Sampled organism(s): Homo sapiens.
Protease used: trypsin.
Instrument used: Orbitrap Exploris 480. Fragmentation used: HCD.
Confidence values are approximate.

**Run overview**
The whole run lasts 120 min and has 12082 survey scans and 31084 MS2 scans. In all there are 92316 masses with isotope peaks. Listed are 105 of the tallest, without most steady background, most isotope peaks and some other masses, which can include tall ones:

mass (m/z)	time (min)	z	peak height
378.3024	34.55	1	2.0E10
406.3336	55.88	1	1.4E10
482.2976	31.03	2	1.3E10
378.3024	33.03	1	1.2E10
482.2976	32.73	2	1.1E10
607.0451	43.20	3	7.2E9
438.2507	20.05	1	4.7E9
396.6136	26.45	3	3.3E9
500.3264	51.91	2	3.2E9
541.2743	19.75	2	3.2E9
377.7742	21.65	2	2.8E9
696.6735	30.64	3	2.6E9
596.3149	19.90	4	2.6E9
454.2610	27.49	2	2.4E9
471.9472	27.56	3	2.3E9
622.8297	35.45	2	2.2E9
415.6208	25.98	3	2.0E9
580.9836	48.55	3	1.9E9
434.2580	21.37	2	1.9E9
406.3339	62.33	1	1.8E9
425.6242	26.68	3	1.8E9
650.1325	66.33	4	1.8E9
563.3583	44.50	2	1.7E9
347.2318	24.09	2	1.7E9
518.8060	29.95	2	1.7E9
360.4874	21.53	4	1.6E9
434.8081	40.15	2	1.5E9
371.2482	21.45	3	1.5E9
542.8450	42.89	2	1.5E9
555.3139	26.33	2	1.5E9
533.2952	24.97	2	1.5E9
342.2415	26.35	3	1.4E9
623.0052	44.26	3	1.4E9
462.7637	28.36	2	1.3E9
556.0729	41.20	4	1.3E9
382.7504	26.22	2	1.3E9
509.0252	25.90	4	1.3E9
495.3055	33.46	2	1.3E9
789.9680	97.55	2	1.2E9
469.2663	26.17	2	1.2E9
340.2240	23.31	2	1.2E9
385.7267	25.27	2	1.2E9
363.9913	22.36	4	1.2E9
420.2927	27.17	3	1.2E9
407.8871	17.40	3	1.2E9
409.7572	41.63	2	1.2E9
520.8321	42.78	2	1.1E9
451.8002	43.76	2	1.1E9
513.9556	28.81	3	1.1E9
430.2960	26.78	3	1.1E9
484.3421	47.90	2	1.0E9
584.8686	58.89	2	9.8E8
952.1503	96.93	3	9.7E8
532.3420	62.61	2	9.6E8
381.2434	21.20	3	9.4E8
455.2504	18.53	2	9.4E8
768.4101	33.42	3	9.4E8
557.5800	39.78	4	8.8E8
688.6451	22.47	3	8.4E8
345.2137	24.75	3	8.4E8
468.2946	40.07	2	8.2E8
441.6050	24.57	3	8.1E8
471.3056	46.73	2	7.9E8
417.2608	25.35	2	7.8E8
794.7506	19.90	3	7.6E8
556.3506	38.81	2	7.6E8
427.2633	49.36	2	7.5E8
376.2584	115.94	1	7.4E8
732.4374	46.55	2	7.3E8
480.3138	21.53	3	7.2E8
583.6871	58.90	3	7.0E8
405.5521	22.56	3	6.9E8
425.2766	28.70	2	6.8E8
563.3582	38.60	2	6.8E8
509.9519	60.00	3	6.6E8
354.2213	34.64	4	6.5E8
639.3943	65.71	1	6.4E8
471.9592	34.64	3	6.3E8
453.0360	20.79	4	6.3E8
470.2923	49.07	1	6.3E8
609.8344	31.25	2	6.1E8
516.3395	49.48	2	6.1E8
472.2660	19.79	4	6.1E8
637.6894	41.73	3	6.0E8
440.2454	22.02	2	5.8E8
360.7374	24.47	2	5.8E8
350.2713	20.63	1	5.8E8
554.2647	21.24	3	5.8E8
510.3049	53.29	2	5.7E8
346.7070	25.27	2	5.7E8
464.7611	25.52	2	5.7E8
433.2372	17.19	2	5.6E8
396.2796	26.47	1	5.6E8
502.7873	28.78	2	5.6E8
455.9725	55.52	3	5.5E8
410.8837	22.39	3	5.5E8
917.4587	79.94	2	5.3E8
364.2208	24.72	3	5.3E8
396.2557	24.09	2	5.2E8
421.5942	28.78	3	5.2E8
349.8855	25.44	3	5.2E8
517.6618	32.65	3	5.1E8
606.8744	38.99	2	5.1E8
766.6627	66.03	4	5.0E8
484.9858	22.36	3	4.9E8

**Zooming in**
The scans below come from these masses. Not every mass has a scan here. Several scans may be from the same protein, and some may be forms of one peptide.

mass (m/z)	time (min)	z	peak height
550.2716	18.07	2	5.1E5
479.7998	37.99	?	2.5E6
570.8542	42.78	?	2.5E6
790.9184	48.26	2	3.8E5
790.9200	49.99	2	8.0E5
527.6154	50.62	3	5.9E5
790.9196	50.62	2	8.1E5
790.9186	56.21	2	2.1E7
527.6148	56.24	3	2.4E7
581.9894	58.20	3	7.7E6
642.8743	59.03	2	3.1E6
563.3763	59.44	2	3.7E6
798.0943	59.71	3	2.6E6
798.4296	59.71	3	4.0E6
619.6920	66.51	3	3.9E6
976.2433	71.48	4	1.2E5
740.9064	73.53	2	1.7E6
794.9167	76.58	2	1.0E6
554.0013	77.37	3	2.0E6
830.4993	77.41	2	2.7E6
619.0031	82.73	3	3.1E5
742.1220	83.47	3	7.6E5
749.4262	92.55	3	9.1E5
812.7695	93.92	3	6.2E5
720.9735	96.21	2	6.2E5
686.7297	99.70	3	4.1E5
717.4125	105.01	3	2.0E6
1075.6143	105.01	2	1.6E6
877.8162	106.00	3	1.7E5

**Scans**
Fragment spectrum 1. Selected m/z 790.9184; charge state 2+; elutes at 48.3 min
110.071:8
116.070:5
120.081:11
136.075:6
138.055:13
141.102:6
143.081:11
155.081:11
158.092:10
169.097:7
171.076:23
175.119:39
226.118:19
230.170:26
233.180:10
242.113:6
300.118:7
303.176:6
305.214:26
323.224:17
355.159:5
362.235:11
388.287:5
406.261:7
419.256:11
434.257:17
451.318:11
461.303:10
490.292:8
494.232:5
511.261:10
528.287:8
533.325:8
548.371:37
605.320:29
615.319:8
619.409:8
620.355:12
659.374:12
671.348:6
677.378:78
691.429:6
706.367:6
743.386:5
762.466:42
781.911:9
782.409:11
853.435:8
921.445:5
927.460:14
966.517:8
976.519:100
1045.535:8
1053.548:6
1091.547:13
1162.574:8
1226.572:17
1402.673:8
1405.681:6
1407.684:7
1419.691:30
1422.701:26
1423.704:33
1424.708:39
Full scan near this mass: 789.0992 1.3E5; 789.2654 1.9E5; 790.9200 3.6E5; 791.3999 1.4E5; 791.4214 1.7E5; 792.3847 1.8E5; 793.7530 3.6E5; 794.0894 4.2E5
Fragment matches:
175.119  y1
303.176  y2
528.287  y4
615.319  y5
976.519  y8
1091.547  y9
1162.574  y10
419.256  b1
490.292  b2
605.320  b3
706.367  b4
853.435  b5
966.517  b6
1053.548  b7
158.092  y1-NH3
511.261  y4-NH3
781.911  prec-H2O++
782.409  prec-NH3++
120.081  F immonium
305.214  whole tag
What it could be: {"[TMTpro]-NAN[Deamidated]TFISPQQR": "99%"}

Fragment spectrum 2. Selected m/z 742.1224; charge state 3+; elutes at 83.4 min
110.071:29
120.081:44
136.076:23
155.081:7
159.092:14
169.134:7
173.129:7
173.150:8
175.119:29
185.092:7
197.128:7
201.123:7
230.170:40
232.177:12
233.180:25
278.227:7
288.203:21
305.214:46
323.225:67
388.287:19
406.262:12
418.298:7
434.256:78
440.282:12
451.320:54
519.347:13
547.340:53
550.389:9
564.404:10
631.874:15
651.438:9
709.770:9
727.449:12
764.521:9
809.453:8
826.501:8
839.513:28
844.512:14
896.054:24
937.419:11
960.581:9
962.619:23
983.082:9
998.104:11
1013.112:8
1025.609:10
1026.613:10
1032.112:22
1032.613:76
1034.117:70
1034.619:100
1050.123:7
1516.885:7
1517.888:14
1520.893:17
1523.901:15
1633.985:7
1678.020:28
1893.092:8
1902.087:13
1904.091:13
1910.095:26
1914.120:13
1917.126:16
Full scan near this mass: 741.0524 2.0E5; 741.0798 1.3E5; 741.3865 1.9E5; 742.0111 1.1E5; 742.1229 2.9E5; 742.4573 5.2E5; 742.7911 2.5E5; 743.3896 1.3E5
Fragment matches:
550.389  y2
651.438  y3
764.521  y4
962.619  y6
1678.020  y12
839.513  y12++
896.054  y13++
434.256  b1
547.340  b2
844.512  b5
631.874  b8++
826.501  b5-H2O
406.262  a1
519.347  a2
136.076  Y immonium
305.214  whole tag
What it could be: {"[TMTpro]-EIPVTVYRPTLTK[TMTpro]V": "99%"}

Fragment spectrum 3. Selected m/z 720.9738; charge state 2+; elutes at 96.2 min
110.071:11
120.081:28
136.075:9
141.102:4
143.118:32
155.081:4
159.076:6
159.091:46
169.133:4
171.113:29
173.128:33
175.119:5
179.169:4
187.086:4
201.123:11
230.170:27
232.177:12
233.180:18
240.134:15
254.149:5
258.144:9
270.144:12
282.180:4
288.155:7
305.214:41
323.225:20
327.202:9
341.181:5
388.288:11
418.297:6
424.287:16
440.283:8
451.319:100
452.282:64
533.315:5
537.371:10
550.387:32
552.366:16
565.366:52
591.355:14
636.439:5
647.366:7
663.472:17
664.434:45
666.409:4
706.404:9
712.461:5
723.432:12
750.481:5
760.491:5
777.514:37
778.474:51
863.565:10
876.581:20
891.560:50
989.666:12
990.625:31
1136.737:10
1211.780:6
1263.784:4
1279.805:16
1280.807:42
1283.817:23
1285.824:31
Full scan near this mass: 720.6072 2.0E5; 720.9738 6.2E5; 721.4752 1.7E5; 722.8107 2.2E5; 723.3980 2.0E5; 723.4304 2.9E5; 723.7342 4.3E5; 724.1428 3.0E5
Fragment matches:
451.319  y1
550.387  y2
663.472  y3
777.514  y4
876.581  y5
989.666  y6
452.282  b1
565.366  b2
664.434  b3
778.474  b4
891.560  b5
990.625  b6
760.491  y4-NH3
424.287  a1
537.371  a2
636.439  a3
750.481  a4
863.565  a5
712.461  prec-NH3++
327.202  int LVN
440.283  int LVNL
120.081  F immonium
305.214  whole tag
What it could be: {"[TMTpro]-FLVNLVK[TMTpro]": "99%"}

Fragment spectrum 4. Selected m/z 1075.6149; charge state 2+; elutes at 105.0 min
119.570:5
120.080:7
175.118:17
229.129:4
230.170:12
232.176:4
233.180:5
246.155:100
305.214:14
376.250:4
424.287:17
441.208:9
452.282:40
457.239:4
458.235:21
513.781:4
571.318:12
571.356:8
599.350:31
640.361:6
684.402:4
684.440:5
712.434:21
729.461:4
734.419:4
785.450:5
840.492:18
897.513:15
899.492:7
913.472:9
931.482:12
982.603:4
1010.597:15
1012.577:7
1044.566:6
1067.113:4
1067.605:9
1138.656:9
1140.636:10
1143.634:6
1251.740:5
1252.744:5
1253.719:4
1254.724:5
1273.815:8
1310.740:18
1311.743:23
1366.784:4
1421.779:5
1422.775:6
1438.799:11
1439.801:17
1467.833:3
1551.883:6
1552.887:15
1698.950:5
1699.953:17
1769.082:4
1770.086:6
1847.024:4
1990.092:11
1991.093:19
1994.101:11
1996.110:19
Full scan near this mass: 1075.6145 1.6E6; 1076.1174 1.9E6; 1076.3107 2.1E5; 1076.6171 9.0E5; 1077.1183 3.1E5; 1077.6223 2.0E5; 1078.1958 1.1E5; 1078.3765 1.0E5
Fragment matches:
175.118  y1
246.155  y2
458.235  y4
571.318  y5
684.402  y6
785.450  y7
899.492  y8
1012.577  y9
1140.636  y10
1253.719  y11
1310.740  y12
1438.799  y13
1551.883  y14
1698.950  y15
452.282  b1
599.350  b2
712.434  b3
840.492  b4
897.513  b5
1010.597  b6
1138.656  b7
1251.740  b8
229.129  y2-NH3
441.208  y4-NH3
1421.779  y13-NH3
424.287  a1
571.356  a2
684.440  a3
982.603  a6
457.239  int QLNT
120.080  F immonium
305.214  whole tag
1252.744  b8 13C
1254.724  y11 13C
1311.743  y12 13C
1422.775  y13-NH3 13C
1439.801  y13 13C
What it could be: {"[TMTpro]-FFLQGIQLNTILPDAR": "99%"}

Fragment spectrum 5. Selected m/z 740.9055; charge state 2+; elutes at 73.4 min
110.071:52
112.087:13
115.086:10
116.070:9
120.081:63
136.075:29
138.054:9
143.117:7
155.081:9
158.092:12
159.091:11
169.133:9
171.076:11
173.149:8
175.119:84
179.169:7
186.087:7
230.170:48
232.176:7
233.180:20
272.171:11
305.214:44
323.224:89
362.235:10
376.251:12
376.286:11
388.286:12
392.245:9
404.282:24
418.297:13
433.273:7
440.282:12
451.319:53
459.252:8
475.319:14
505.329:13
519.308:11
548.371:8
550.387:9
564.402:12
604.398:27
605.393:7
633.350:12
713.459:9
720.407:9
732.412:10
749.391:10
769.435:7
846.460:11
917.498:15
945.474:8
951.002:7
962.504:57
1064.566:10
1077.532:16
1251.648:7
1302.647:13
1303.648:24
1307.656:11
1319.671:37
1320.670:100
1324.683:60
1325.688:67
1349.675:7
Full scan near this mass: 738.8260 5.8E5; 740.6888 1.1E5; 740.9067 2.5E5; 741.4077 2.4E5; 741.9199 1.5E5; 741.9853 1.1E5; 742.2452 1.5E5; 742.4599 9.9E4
Fragment matches:
175.119  y1
749.391  y6
962.504  y8
1077.532  y9
404.282  b1
519.308  b2
633.350  b3
732.412  b4
846.460  b5
917.498  b6
1064.566  b7
158.092  y1-NH3
945.474  y8-NH3
376.286  a1
112.087  R-NH3 immonium
120.081  F immonium
305.214  whole tag
What it could be: {"[TMTpro]-VDNVNAFIER": "99%"}

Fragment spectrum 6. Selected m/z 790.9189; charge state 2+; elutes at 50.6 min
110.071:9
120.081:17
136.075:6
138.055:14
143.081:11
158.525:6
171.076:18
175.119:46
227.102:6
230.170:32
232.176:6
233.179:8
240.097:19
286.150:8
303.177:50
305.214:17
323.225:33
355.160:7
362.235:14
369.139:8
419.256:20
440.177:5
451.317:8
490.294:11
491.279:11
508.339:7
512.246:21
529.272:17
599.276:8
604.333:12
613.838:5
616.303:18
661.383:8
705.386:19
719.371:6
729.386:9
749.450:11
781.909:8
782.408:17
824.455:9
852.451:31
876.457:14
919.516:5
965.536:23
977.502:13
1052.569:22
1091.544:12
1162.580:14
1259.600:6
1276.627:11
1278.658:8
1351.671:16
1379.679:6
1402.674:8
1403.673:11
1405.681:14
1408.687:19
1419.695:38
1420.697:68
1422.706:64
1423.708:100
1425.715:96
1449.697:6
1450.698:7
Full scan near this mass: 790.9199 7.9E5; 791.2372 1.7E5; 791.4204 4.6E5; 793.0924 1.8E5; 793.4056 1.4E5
The same precursor as scan 1, but 2 min later. A modification may sit on another residue here, which would move the fragments between the two sites. Recurring here: that scan's b1, b2, y1, y2, y9 and y10.
Fragment matches:
175.119  y1
303.177  y2
529.272  y4
616.303  y5
729.386  y6
876.457  y7
977.502  y8
1091.544  y9
1162.580  y10
419.256  b1
490.294  b2
604.333  b3
705.386  b4
852.451  b5
965.536  b6
1052.569  b7
1278.658  b9
286.150  y2-NH3
512.246  y4-NH3
599.276  y5-NH3
824.455  a5
781.909  prec-H2O++
782.408  prec-NH3++
355.160  int PQ[Deamidated]Q
120.081  F immonium
305.214  whole tag
What it could be: {"[TMTpro]-NANTFISPQ[Deamidated]QR": "98%"}

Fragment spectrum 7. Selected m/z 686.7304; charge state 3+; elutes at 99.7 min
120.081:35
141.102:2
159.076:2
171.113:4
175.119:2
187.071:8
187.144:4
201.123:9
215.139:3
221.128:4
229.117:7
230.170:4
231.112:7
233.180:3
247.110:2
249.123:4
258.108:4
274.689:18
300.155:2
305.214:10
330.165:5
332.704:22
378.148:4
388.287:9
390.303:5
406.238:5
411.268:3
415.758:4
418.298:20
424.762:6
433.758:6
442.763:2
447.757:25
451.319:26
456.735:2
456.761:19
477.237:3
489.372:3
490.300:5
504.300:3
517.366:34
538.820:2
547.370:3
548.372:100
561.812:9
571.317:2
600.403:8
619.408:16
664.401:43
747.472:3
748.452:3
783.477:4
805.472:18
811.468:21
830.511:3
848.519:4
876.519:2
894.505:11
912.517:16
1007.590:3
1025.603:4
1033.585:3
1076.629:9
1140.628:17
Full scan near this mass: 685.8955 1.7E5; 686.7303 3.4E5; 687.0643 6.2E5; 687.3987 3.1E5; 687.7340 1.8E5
Fragment matches:
451.319  y1
548.372  y2
274.689  y2++
619.408  y3
748.452  y4
805.472  y5
1033.585  y7
418.298  b1
517.366  b2
664.401  b3
811.468  b4
912.517  b5
1025.603  b6
1140.628  b7
600.403  b3-CH4SO
747.472  b4-CH4SO
848.519  b5-CH4SO
894.505  b5-H2O
1007.590  b6-H2O
1076.629  b7-CH4SO
390.303  a1
489.372  a2
783.477  a4
159.076  int GE-CO
171.113  int IG
187.071  int GE
187.144  int TI-CO
201.123  int ID-CO
215.139  int TI
221.128  int FT-CO
229.117  int ID
231.112  int FT-H2O
247.110  int VM[Oxidation]
249.123  int FT
258.108  int GEA
300.155  int IGE
330.165  int TID
477.237  int FTID
120.081  F immonium
305.214  whole tag
What it could be: {"[TMTpro]-IVM[Oxidation]FTIDIGEAPK[TMTpro]": "99%"}

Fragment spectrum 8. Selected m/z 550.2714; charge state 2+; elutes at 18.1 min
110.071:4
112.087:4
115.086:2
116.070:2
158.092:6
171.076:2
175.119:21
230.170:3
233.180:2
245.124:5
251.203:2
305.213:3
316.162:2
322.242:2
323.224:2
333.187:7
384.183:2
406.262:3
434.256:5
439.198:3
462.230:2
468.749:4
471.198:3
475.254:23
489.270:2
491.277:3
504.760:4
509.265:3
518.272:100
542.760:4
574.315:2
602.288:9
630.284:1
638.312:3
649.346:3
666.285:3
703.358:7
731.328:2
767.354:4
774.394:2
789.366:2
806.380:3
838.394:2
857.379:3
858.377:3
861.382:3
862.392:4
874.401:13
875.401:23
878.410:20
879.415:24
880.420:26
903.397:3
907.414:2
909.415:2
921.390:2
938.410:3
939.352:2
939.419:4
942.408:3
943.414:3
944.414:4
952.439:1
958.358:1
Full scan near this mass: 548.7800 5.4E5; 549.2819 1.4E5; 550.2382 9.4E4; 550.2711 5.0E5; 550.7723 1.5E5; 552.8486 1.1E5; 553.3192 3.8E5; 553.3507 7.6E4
Fragment matches:
175.119  y1
333.187  y3
462.230  y4
666.285  y6
434.256  b1
491.277  b2
638.312  b3
767.354  b4
838.394  b5
158.092  y1-NH3
245.124  y2-NH3
316.162  y3-NH3
602.288  y6-CH4SO
574.315  b3-CH4SO
703.358  b4-CH4SO
774.394  b5-CH4SO
907.414  b6-H2O
406.262  a1
518.272  prec-CH4SO++
112.087  R-NH3 immonium
305.213  whole tag
What it could be: {"[TMTpro]-EGM[Oxidation]EASR": "99%"}

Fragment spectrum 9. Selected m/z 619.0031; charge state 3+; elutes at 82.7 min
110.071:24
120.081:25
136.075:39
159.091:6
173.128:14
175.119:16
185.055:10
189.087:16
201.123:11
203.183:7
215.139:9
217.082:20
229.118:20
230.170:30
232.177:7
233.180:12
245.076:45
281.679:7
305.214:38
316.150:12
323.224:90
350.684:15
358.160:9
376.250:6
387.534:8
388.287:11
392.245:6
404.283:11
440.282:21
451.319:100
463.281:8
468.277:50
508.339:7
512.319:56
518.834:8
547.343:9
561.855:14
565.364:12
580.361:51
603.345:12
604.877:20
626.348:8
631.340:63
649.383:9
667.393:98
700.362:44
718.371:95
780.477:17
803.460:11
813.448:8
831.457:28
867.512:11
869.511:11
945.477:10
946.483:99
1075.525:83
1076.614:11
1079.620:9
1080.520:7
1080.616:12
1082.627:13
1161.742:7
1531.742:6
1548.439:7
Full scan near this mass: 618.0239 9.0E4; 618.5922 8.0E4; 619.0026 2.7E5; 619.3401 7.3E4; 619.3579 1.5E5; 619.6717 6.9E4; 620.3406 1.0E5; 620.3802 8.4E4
Fragment matches:
451.319  y1
580.361  y2
667.393  y3
780.477  y4
468.277  b1
631.340  b2
718.371  b3
831.457  b4
946.483  b5
1075.525  b6
281.679  y2-H2O++
649.383  y3-H2O
700.362  b3-H2O
813.448  b4-H2O
440.282  a1
603.345  a2
803.460  a4
173.128  int SL-CO
189.087  int SE-CO
201.123  int SL
217.082  int SE
229.118  int LD
245.076  int DE
316.150  int SLD
358.160  int LDE
136.075  Y immonium
305.214  whole tag
What it could be: {"[TMTpro]-YYSLDELSEK[TMTpro]": "99%"}

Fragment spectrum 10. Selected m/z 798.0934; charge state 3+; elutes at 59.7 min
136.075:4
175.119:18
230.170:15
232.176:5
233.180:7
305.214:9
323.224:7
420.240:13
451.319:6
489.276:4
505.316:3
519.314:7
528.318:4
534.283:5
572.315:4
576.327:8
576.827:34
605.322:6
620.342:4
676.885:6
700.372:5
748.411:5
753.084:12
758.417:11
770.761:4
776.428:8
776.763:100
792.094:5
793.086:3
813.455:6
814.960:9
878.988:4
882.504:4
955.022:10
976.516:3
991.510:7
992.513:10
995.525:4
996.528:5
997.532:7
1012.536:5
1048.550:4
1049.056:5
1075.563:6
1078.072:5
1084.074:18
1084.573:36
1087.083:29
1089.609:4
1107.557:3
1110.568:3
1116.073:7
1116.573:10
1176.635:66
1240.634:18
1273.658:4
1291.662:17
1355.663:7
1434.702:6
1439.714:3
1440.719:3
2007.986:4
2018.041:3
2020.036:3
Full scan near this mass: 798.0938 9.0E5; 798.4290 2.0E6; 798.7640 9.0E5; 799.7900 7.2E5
Fragment matches:
175.119  y1
489.276  y4
1240.634  y10
1355.663  y11
420.240  b1
534.283  b2
605.322  b3
519.314  b4++
576.827  b5++
620.342  b6++
676.885  b7++
758.417  b8++
814.960  b9++
878.988  b10++
2018.041  b12
572.315  y5-CH4SO
700.372  y6-CH4SO
813.455  y7-CH4SO
976.516  y8-CH4SO
1089.609  y9-CH4SO
1176.635  y10-CH4SO
1291.662  y11-CH4SO
776.763  prec-CH4SO+++
792.094  prec-H2O+++
136.075  Y immonium
305.214  whole tag
What it could be: {"[TMTpro]-DNAK[TMTpro]N[Deamidated]SLYLQM[Oxidation]NSLR": "99%"}

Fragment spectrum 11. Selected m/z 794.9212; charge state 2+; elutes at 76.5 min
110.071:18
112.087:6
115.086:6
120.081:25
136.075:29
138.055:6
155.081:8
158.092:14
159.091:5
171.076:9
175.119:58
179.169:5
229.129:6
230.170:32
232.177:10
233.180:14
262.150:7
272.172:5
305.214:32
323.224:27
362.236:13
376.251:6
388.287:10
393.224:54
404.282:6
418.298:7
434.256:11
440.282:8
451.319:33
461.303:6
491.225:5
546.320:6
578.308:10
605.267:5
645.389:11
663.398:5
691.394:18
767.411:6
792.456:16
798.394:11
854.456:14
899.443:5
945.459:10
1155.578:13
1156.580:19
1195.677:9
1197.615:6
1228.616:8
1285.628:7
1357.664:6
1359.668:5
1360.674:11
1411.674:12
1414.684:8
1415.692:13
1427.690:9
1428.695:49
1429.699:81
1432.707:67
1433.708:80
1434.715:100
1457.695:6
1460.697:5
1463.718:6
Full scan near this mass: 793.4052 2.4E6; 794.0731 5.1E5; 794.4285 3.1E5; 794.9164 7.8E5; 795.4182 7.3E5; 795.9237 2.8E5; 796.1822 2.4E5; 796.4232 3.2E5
Fragment matches:
175.119  y1
393.224  y3
1155.578  y10
434.256  b1
578.308  b3
691.394  b4
854.456  b5
158.092  y1-NH3
229.129  y2-NH3
491.225  y4-NH3
605.267  y5-NH3
663.398  a4
112.087  R-NH3 immonium
120.081  F immonium
136.075  Y immonium
305.214  whole tag
What it could be: {"[TMTpro]-EGSIYLNDFAR": "90%"}

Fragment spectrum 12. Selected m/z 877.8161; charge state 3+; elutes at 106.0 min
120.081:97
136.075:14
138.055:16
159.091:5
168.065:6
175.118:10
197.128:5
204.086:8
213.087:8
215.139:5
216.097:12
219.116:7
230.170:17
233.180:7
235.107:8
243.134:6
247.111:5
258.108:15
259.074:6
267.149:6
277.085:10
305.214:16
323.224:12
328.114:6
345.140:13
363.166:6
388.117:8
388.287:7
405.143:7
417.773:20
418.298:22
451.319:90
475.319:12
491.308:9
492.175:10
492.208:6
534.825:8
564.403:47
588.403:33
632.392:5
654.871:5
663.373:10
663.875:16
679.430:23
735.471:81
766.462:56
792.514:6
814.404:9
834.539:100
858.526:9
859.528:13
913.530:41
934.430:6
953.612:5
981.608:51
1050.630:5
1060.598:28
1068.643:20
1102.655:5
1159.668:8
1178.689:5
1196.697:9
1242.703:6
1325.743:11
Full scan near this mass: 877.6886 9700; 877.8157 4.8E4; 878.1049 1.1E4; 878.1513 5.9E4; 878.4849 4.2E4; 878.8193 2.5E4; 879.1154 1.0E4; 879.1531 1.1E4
Fragment matches:
451.319  y1
564.403  y2
679.430  y3
766.462  y4
913.530  y5
1060.598  y6
1159.668  y7
418.298  b1
475.319  b2
588.403  b3
735.471  b4
834.539  b5
981.608  b6
1068.643  b7
1196.697  b8
1325.743  b9
1242.703  y8-CH4SO
1050.630  b7-H2O
1178.689  b8-H2O
953.612  a6
216.097  int SQ
219.116  int M[Oxidation]V-CO
235.107  int FS
247.111  int M[Oxidation]V
258.108  int QE
259.074  int EM[Oxidation]-H2O
277.085  int EM[Oxidation]
345.140  int SQE
363.166  int FSQ
405.143  int QEM[Oxidation]
492.175  int SQEM[Oxidation]
492.208  int FSQE
120.081  F immonium
305.214  whole tag
What it could be: {"[TMTpro]-LGLFVFSQEM[Oxidation]VFFSDLK[TMTpro]": "99%"}

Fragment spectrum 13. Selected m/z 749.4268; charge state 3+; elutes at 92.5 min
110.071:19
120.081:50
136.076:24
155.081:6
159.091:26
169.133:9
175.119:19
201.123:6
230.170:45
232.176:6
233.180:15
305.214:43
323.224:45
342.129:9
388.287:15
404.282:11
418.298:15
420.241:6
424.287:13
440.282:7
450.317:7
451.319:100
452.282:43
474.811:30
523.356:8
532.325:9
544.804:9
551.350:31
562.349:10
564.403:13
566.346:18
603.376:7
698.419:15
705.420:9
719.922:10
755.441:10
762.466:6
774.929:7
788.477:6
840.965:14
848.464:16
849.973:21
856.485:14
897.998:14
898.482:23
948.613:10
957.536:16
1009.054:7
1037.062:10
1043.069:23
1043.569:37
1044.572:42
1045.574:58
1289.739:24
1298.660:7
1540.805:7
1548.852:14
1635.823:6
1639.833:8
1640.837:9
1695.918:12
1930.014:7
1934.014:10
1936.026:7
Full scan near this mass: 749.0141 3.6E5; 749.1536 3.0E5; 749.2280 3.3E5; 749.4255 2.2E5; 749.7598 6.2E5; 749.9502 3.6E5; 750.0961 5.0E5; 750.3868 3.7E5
Fragment matches:
451.319  y1
566.346  y2
948.613  y5
474.811  y5++
532.325  y6++
1289.739  y8
1548.852  y11
774.929  y11++
1695.918  y12
848.464  y12++
897.998  y13++
452.282  b1
551.350  b2
698.419  b3
755.441  b4
856.485  b5
957.536  b6
1298.660  b9
840.965  b12++
898.482  b13++
705.420  y3-NH3
424.287  a1
523.356  a2
342.129  int PED
120.081  F immonium
305.214  whole tag
What it could be: {"[TMTpro]-FVFGTTPEDILRN[Deamidated]K[TMTpro]": "99%"}

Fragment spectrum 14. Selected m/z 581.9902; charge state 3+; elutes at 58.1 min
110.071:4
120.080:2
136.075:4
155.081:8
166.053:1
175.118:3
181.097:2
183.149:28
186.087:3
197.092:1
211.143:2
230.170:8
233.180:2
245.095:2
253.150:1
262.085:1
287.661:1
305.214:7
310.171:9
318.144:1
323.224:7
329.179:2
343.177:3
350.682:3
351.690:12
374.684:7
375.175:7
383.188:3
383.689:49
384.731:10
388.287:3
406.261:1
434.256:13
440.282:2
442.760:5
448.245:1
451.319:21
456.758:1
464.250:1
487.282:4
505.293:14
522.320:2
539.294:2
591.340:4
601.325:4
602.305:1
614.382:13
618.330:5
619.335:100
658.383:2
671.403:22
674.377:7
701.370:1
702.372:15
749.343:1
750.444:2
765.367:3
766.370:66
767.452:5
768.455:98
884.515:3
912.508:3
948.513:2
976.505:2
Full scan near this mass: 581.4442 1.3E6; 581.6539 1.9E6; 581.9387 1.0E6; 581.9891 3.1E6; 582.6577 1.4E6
Fragment matches:
451.319  y1
614.382  y2
671.403  y3
768.455  y4
384.731  y4++
434.256  b1
505.293  b2
619.335  b3
766.370  b4
976.505  b6
750.444  y4-H2O
487.282  b2-H2O
601.325  b3-H2O
602.305  b3-NH3
702.372  b4-CH4SO
749.343  b4-NH3
912.508  b6-CH4SO
406.261  a1
591.340  a3
948.513  a6
155.081  int PG
183.149  int PL-CO
186.087  int AN
211.143  int PL
245.095  int M[Oxidation]P
262.085  int NM[Oxidation]
318.144  int PGY
136.075  Y immonium
305.214  whole tag
What it could be: {"[TMTpro]-EANM[Oxidation]PLPGYK[TMTpro]": "99%"}

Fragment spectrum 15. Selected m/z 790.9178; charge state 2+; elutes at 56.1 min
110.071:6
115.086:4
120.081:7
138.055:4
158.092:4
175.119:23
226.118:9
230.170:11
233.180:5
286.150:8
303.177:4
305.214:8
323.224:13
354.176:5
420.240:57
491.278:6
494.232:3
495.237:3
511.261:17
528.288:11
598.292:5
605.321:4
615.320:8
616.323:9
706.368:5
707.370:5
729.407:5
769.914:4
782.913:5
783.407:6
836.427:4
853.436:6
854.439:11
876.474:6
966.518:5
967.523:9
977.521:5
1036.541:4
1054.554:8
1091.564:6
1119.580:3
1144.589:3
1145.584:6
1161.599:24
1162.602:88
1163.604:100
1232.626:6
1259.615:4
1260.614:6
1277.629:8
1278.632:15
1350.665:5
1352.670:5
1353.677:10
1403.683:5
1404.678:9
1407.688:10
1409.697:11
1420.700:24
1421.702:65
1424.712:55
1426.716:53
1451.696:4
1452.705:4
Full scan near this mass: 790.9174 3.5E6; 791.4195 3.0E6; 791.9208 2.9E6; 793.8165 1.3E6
The same precursor as scan 1, but 8 min later. A modification may sit on another residue here, which would move the fragments between the two sites. The peaks in common include that scan's b3, b4, b5, b6, y1, y2, y4 and y5.
Fragment matches:
175.119  y1
303.177  y2
528.288  y4
615.320  y5
1161.599  y10
420.240  b1
491.278  b2
605.321  b3
706.368  b4
853.436  b5
966.518  b6
158.092  y1-NH3
286.150  y2-NH3
511.261  y4-NH3
598.292  y5-NH3
354.176  int PQQ
120.081  F immonium
305.214  whole tag
What it could be: {"[TMTpro]-N[Deamidated]ANTFISPQQR": "99%"}

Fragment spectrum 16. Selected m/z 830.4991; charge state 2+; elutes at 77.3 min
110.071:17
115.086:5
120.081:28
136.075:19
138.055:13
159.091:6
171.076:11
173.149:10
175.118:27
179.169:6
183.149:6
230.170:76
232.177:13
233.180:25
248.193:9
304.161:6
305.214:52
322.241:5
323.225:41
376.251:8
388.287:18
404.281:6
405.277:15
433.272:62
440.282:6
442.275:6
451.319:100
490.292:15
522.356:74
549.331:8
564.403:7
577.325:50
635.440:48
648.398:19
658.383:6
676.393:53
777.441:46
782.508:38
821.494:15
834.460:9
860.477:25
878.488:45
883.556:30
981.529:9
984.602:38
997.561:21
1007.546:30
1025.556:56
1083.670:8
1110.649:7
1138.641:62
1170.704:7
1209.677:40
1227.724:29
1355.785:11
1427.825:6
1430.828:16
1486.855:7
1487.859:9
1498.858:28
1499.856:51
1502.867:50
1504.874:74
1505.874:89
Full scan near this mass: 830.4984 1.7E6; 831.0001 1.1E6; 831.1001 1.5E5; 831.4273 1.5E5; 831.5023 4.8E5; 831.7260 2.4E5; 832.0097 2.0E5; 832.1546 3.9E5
Fragment matches:
451.319  y1
522.356  y2
635.440  y3
782.508  y4
883.556  y5
984.602  y6
1083.670  y7
1170.704  y8
1227.724  y9
433.272  b1
490.292  b2
577.325  b3
676.393  b4
777.441  b5
878.488  b6
1025.556  b7
1138.641  b8
1209.677  b9
658.383  b4-H2O
860.477  b6-H2O
1007.546  b7-H2O
405.277  a1
549.331  a3
648.398  a4
997.561  a7
1110.649  a8
821.494  prec-H2O++
120.081  F immonium
305.214  whole tag
What it could be: {"[TMTpro]-QGSVTTFLAK[TMTpro]": "99%"}

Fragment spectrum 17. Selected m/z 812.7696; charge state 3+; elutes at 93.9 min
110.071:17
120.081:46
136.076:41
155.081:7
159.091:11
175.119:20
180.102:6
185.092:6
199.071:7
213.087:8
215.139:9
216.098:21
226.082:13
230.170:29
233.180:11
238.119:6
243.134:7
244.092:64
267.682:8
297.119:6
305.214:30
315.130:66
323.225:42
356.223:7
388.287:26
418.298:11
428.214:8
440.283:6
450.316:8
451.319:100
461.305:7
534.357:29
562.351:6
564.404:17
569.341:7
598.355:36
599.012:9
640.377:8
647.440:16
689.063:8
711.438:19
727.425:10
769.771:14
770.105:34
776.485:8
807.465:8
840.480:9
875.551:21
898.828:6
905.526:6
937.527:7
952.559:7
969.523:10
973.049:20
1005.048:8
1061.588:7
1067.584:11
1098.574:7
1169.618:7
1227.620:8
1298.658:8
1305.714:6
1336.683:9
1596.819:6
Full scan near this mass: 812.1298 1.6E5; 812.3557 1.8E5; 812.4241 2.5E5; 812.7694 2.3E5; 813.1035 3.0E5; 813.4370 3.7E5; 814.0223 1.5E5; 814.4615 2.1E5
Fragment matches:
451.319  y1
598.355  y2
711.438  y3
356.223  y3++
840.480  y4
969.523  y5
1005.048  y15++
1061.588  y16++
244.092  b2
315.130  b3
428.214  b4
952.559  b9
1067.584  b10
1596.819  b15
534.357  y2-CH4SO
647.440  y3-CH4SO
776.485  y4-CH4SO
905.526  y5-CH4SO
1305.714  y9-CH4SO
973.049  y15-CH4SO++
226.082  b2-H2O
297.119  b3-H2O
1336.683  b13-H2O
216.098  a2
305.214  whole tag
What it could be: {"NEALAALLRDGETLEELM[Oxidation]K[TMTpro]": "99%"}

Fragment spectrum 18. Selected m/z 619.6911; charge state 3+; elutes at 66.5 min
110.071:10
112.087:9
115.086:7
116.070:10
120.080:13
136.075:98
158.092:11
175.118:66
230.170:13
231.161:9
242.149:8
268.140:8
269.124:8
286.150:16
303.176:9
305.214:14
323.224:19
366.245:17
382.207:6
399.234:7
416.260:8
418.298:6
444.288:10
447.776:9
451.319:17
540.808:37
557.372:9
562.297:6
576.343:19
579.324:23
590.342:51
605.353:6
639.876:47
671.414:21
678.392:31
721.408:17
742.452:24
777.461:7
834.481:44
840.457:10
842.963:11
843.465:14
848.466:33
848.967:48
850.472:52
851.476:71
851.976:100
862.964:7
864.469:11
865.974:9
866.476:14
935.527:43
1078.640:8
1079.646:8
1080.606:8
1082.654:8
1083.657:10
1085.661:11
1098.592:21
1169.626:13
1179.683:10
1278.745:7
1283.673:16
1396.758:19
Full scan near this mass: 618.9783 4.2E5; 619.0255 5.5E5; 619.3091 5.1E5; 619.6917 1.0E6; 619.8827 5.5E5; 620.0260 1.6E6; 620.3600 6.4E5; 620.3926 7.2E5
Fragment matches:
175.118  y1
303.176  y2
416.260  y3
579.324  y4
678.392  y5
777.461  y6
834.481  y7
935.527  y8
1098.592  y9
1169.626  y10
1283.673  y11
1396.758  y12
231.161  b1++
1080.606  b7
540.808  b7++
1179.683  b8
590.342  b8++
1278.745  b9
639.876  b9++
721.408  b10++
158.092  y1-NH3
286.150  y2-NH3
399.234  y3-NH3
562.297  y4-NH3
557.372  b2-NH3
671.414  b3-NH3
742.452  b4-NH3
242.149  int LQ
112.087  R-NH3 immonium
136.075  Y immonium
305.214  whole tag
What it could be: {"[TMTpro]-RLNAYTGVVYLQR": "99%"}

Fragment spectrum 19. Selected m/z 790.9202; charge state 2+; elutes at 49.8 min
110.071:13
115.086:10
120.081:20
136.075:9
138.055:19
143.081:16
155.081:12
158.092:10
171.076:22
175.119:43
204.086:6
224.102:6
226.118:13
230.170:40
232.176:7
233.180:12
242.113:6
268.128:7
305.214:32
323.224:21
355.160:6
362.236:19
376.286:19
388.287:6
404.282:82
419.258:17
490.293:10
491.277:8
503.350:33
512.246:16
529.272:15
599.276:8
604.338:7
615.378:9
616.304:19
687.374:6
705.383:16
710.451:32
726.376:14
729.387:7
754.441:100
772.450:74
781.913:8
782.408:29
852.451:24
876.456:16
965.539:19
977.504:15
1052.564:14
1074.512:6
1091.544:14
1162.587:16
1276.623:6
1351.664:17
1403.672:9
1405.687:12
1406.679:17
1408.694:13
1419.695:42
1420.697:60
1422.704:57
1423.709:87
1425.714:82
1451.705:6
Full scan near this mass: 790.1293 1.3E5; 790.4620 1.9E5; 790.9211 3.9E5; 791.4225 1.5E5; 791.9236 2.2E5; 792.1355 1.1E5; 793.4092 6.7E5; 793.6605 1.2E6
The same precursor as scan 6. A modification may sit on another residue here, which would move the fragments between the two sites. Recurring here: that scan's y1, y4, y5, y6, y7, y8, y9 and y10.
Fragment matches:
175.119  y1
529.272  y4
616.304  y5
729.387  y6
876.456  y7
977.504  y8
1091.544  y9
1162.587  y10
419.258  b1
490.293  b2
604.338  b3
705.383  b4
852.451  b5
965.539  b6
1052.564  b7
158.092  y1-NH3
512.246  y4-NH3
599.276  y5-NH3
1074.512  y9-NH3
687.374  b4-H2O
781.913  prec-H2O++
782.408  prec-NH3++
355.160  int PQQ[Deamidated]
120.081  F immonium
305.214  whole tag
What it could be: {"[TMTpro]-NANTFISPQQ[Deamidated]R": "80%", "[TMTpro]-NANTFISPQ[Deamidated]QR": "20%"}
These differ only in where the modification sits.

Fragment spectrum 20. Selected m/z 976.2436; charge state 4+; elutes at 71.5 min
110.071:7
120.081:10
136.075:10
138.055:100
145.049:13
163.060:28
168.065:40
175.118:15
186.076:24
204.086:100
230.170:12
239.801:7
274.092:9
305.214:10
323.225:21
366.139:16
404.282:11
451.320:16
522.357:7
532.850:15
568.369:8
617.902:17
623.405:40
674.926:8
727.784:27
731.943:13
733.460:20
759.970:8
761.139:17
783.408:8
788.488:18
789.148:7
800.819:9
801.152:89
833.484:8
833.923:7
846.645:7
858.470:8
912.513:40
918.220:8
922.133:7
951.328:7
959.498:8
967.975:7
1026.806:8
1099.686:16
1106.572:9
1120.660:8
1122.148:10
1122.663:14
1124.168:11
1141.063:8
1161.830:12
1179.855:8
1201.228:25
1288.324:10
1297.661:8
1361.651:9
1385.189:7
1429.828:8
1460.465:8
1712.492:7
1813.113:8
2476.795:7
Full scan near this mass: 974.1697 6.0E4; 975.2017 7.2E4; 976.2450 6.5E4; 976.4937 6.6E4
Fragment matches:
451.320  y1
522.357  y2
623.405  y3
404.282  b1
532.850  b4++
568.369  b5++
617.902  b6++
674.926  b7++
731.943  b8++
788.488  b9++
138.055  HexNAc fragment
168.065  HexNAc-2H2O
186.076  HexNAc-H2O
204.086  HexNAc
366.139  HexHexNAc
733.460  Y0+++
801.152  Y1+++
1099.686  Y0++
1201.228  Y1++
305.214  whole tag
What it could be: {"[TMTpro]-VLK[TMTpro]DAVNN[Glycan:HexNAc2Hex8]ITAK[TMTpro] picked at isotope +1": "90%"}

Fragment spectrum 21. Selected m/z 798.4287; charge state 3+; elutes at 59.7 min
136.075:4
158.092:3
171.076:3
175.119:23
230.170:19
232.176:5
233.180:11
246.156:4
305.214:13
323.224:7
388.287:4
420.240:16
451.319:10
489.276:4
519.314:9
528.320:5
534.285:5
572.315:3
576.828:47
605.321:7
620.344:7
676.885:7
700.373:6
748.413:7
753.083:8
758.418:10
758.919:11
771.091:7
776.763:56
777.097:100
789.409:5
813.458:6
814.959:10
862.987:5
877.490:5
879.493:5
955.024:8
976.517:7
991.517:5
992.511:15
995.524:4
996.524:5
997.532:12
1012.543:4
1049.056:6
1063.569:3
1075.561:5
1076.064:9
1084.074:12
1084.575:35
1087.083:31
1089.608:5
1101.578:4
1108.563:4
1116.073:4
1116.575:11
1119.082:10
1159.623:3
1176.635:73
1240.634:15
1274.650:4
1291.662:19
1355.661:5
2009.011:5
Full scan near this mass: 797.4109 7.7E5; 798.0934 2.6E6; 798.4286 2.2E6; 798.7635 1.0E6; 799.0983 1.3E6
Fragment matches:
175.119  y1
489.276  y4
1240.634  y10
1355.661  y11
420.240  b1
534.285  b2
605.321  b3
519.314  b4++
576.828  b5++
620.344  b6++
676.885  b7++
758.418  b8++
814.959  b9++
158.092  y1-NH3
572.315  y5-CH4SO
700.373  y6-CH4SO
813.458  y7-CH4SO
976.517  y8-CH4SO
1089.608  y9-CH4SO
1176.635  y10-CH4SO
1291.662  y11-CH4SO
776.763  prec-CH4SO+++
136.075  Y immonium
305.214  whole tag
758.919  b8++ 13C
777.097  prec-CH4SO+++ 13C
What it could be: {"[TMTpro]-DNAK[TMTpro]N[Deamidated]SLYLQM[Oxidation]NSLR picked at isotope +1": "90%"}

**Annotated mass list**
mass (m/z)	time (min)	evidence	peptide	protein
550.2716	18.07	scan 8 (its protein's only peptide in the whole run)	[TMTpro]-EGM[Oxidation]EASR	DCAF11 (rests on one peptide)
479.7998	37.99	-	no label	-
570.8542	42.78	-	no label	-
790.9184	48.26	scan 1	[TMTpro]-NAN[Deamidated]TFISPQQR	MGP
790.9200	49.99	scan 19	[TMTpro]-NANTFISPQQ[Deamidated]R (site uncertain)	MGP
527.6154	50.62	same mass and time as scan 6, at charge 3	[TMTpro]-NANTFISPQ[Deamidated]QR	MGP
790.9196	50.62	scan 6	[TMTpro]-NANTFISPQ[Deamidated]QR	MGP
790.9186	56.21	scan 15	[TMTpro]-N[Deamidated]ANTFISPQQR	MGP
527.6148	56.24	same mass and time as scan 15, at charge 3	[TMTpro]-N[Deamidated]ANTFISPQQR	MGP
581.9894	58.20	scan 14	[TMTpro]-EANM[Oxidation]PLPGYK[TMTpro]	PLS3
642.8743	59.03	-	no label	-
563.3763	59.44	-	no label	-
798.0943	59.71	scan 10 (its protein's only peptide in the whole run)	[TMTpro]-DNAK[TMTpro]N[Deamidated]SLYLQM[Oxidation]NSLR	IGHV3-7 (or a close relative) (rests on one peptide)
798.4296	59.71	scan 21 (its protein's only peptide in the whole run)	[TMTpro]-DNAK[TMTpro]N[Deamidated]SLYLQM[Oxidation]NSLR picked at isotope +1	IGHV3-7 (or a close relative) (rests on one peptide)
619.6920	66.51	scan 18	[TMTpro]-RLNAYTGVVYLQR	FBLN2
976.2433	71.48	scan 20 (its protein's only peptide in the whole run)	[TMTpro]-VLK[TMTpro]DAVNN[Glycan:HexNAc2Hex8]ITAK[TMTpro] picked at isotope +1	CACNA2D1 (rests on one peptide)
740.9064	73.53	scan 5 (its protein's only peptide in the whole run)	[TMTpro]-VDNVNAFIER	SPTB (rests on one peptide)
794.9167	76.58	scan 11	[TMTpro]-EGSIYLNDFAR	STAB1
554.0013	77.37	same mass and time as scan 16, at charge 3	[TMTpro]-QGSVTTFLAK[TMTpro]	FBLN2
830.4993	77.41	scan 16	[TMTpro]-QGSVTTFLAK[TMTpro]	FBLN2
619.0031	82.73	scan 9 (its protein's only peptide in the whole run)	[TMTpro]-YYSLDELSEK[TMTpro]	CPPED1 (rests on one peptide)
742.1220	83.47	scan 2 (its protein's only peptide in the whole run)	[TMTpro]-EIPVTVYRPTLTK[TMTpro]V	POSTN (rests on one peptide)
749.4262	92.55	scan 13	[TMTpro]-FVFGTTPEDILRN[Deamidated]K[TMTpro]	THBS1
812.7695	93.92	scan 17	NEALAALLRDGETLEELM[Oxidation]K[TMTpro]	PLS3
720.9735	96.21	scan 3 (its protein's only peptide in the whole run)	[TMTpro]-FLVNLVK[TMTpro]	AFM (rests on one peptide)
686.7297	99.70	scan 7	[TMTpro]-IVM[Oxidation]FTIDIGEAPK[TMTpro]	TMED2
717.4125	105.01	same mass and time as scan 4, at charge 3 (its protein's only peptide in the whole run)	[TMTpro]-FFLQGIQLNTILPDAR	LAMP1 (rests on one peptide)
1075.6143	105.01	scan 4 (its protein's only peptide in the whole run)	[TMTpro]-FFLQGIQLNTILPDAR	LAMP1 (rests on one peptide)
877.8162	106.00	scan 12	[TMTpro]-LGLFVFSQEM[Oxidation]VFFSDLK[TMTpro]	THBS1

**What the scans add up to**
- Scans 12 and 13: 2 peptides of Thrombospondin-1 (THBS1, P07996). These scans cover residues 217-230 and 1148-1164 of its 1170 residues.
- Scans 14 and 17: 2 peptides of Plastin-3 (PLS3, P13797). These scans cover residues 43-52 and 248-266 of its 630 residues.
- Scans 16 and 18: 2 peptides of Fibulin-2 (FBLN2, P98095). These scans cover residues 1134-1146 and 1165-1174 of its 1184 residues.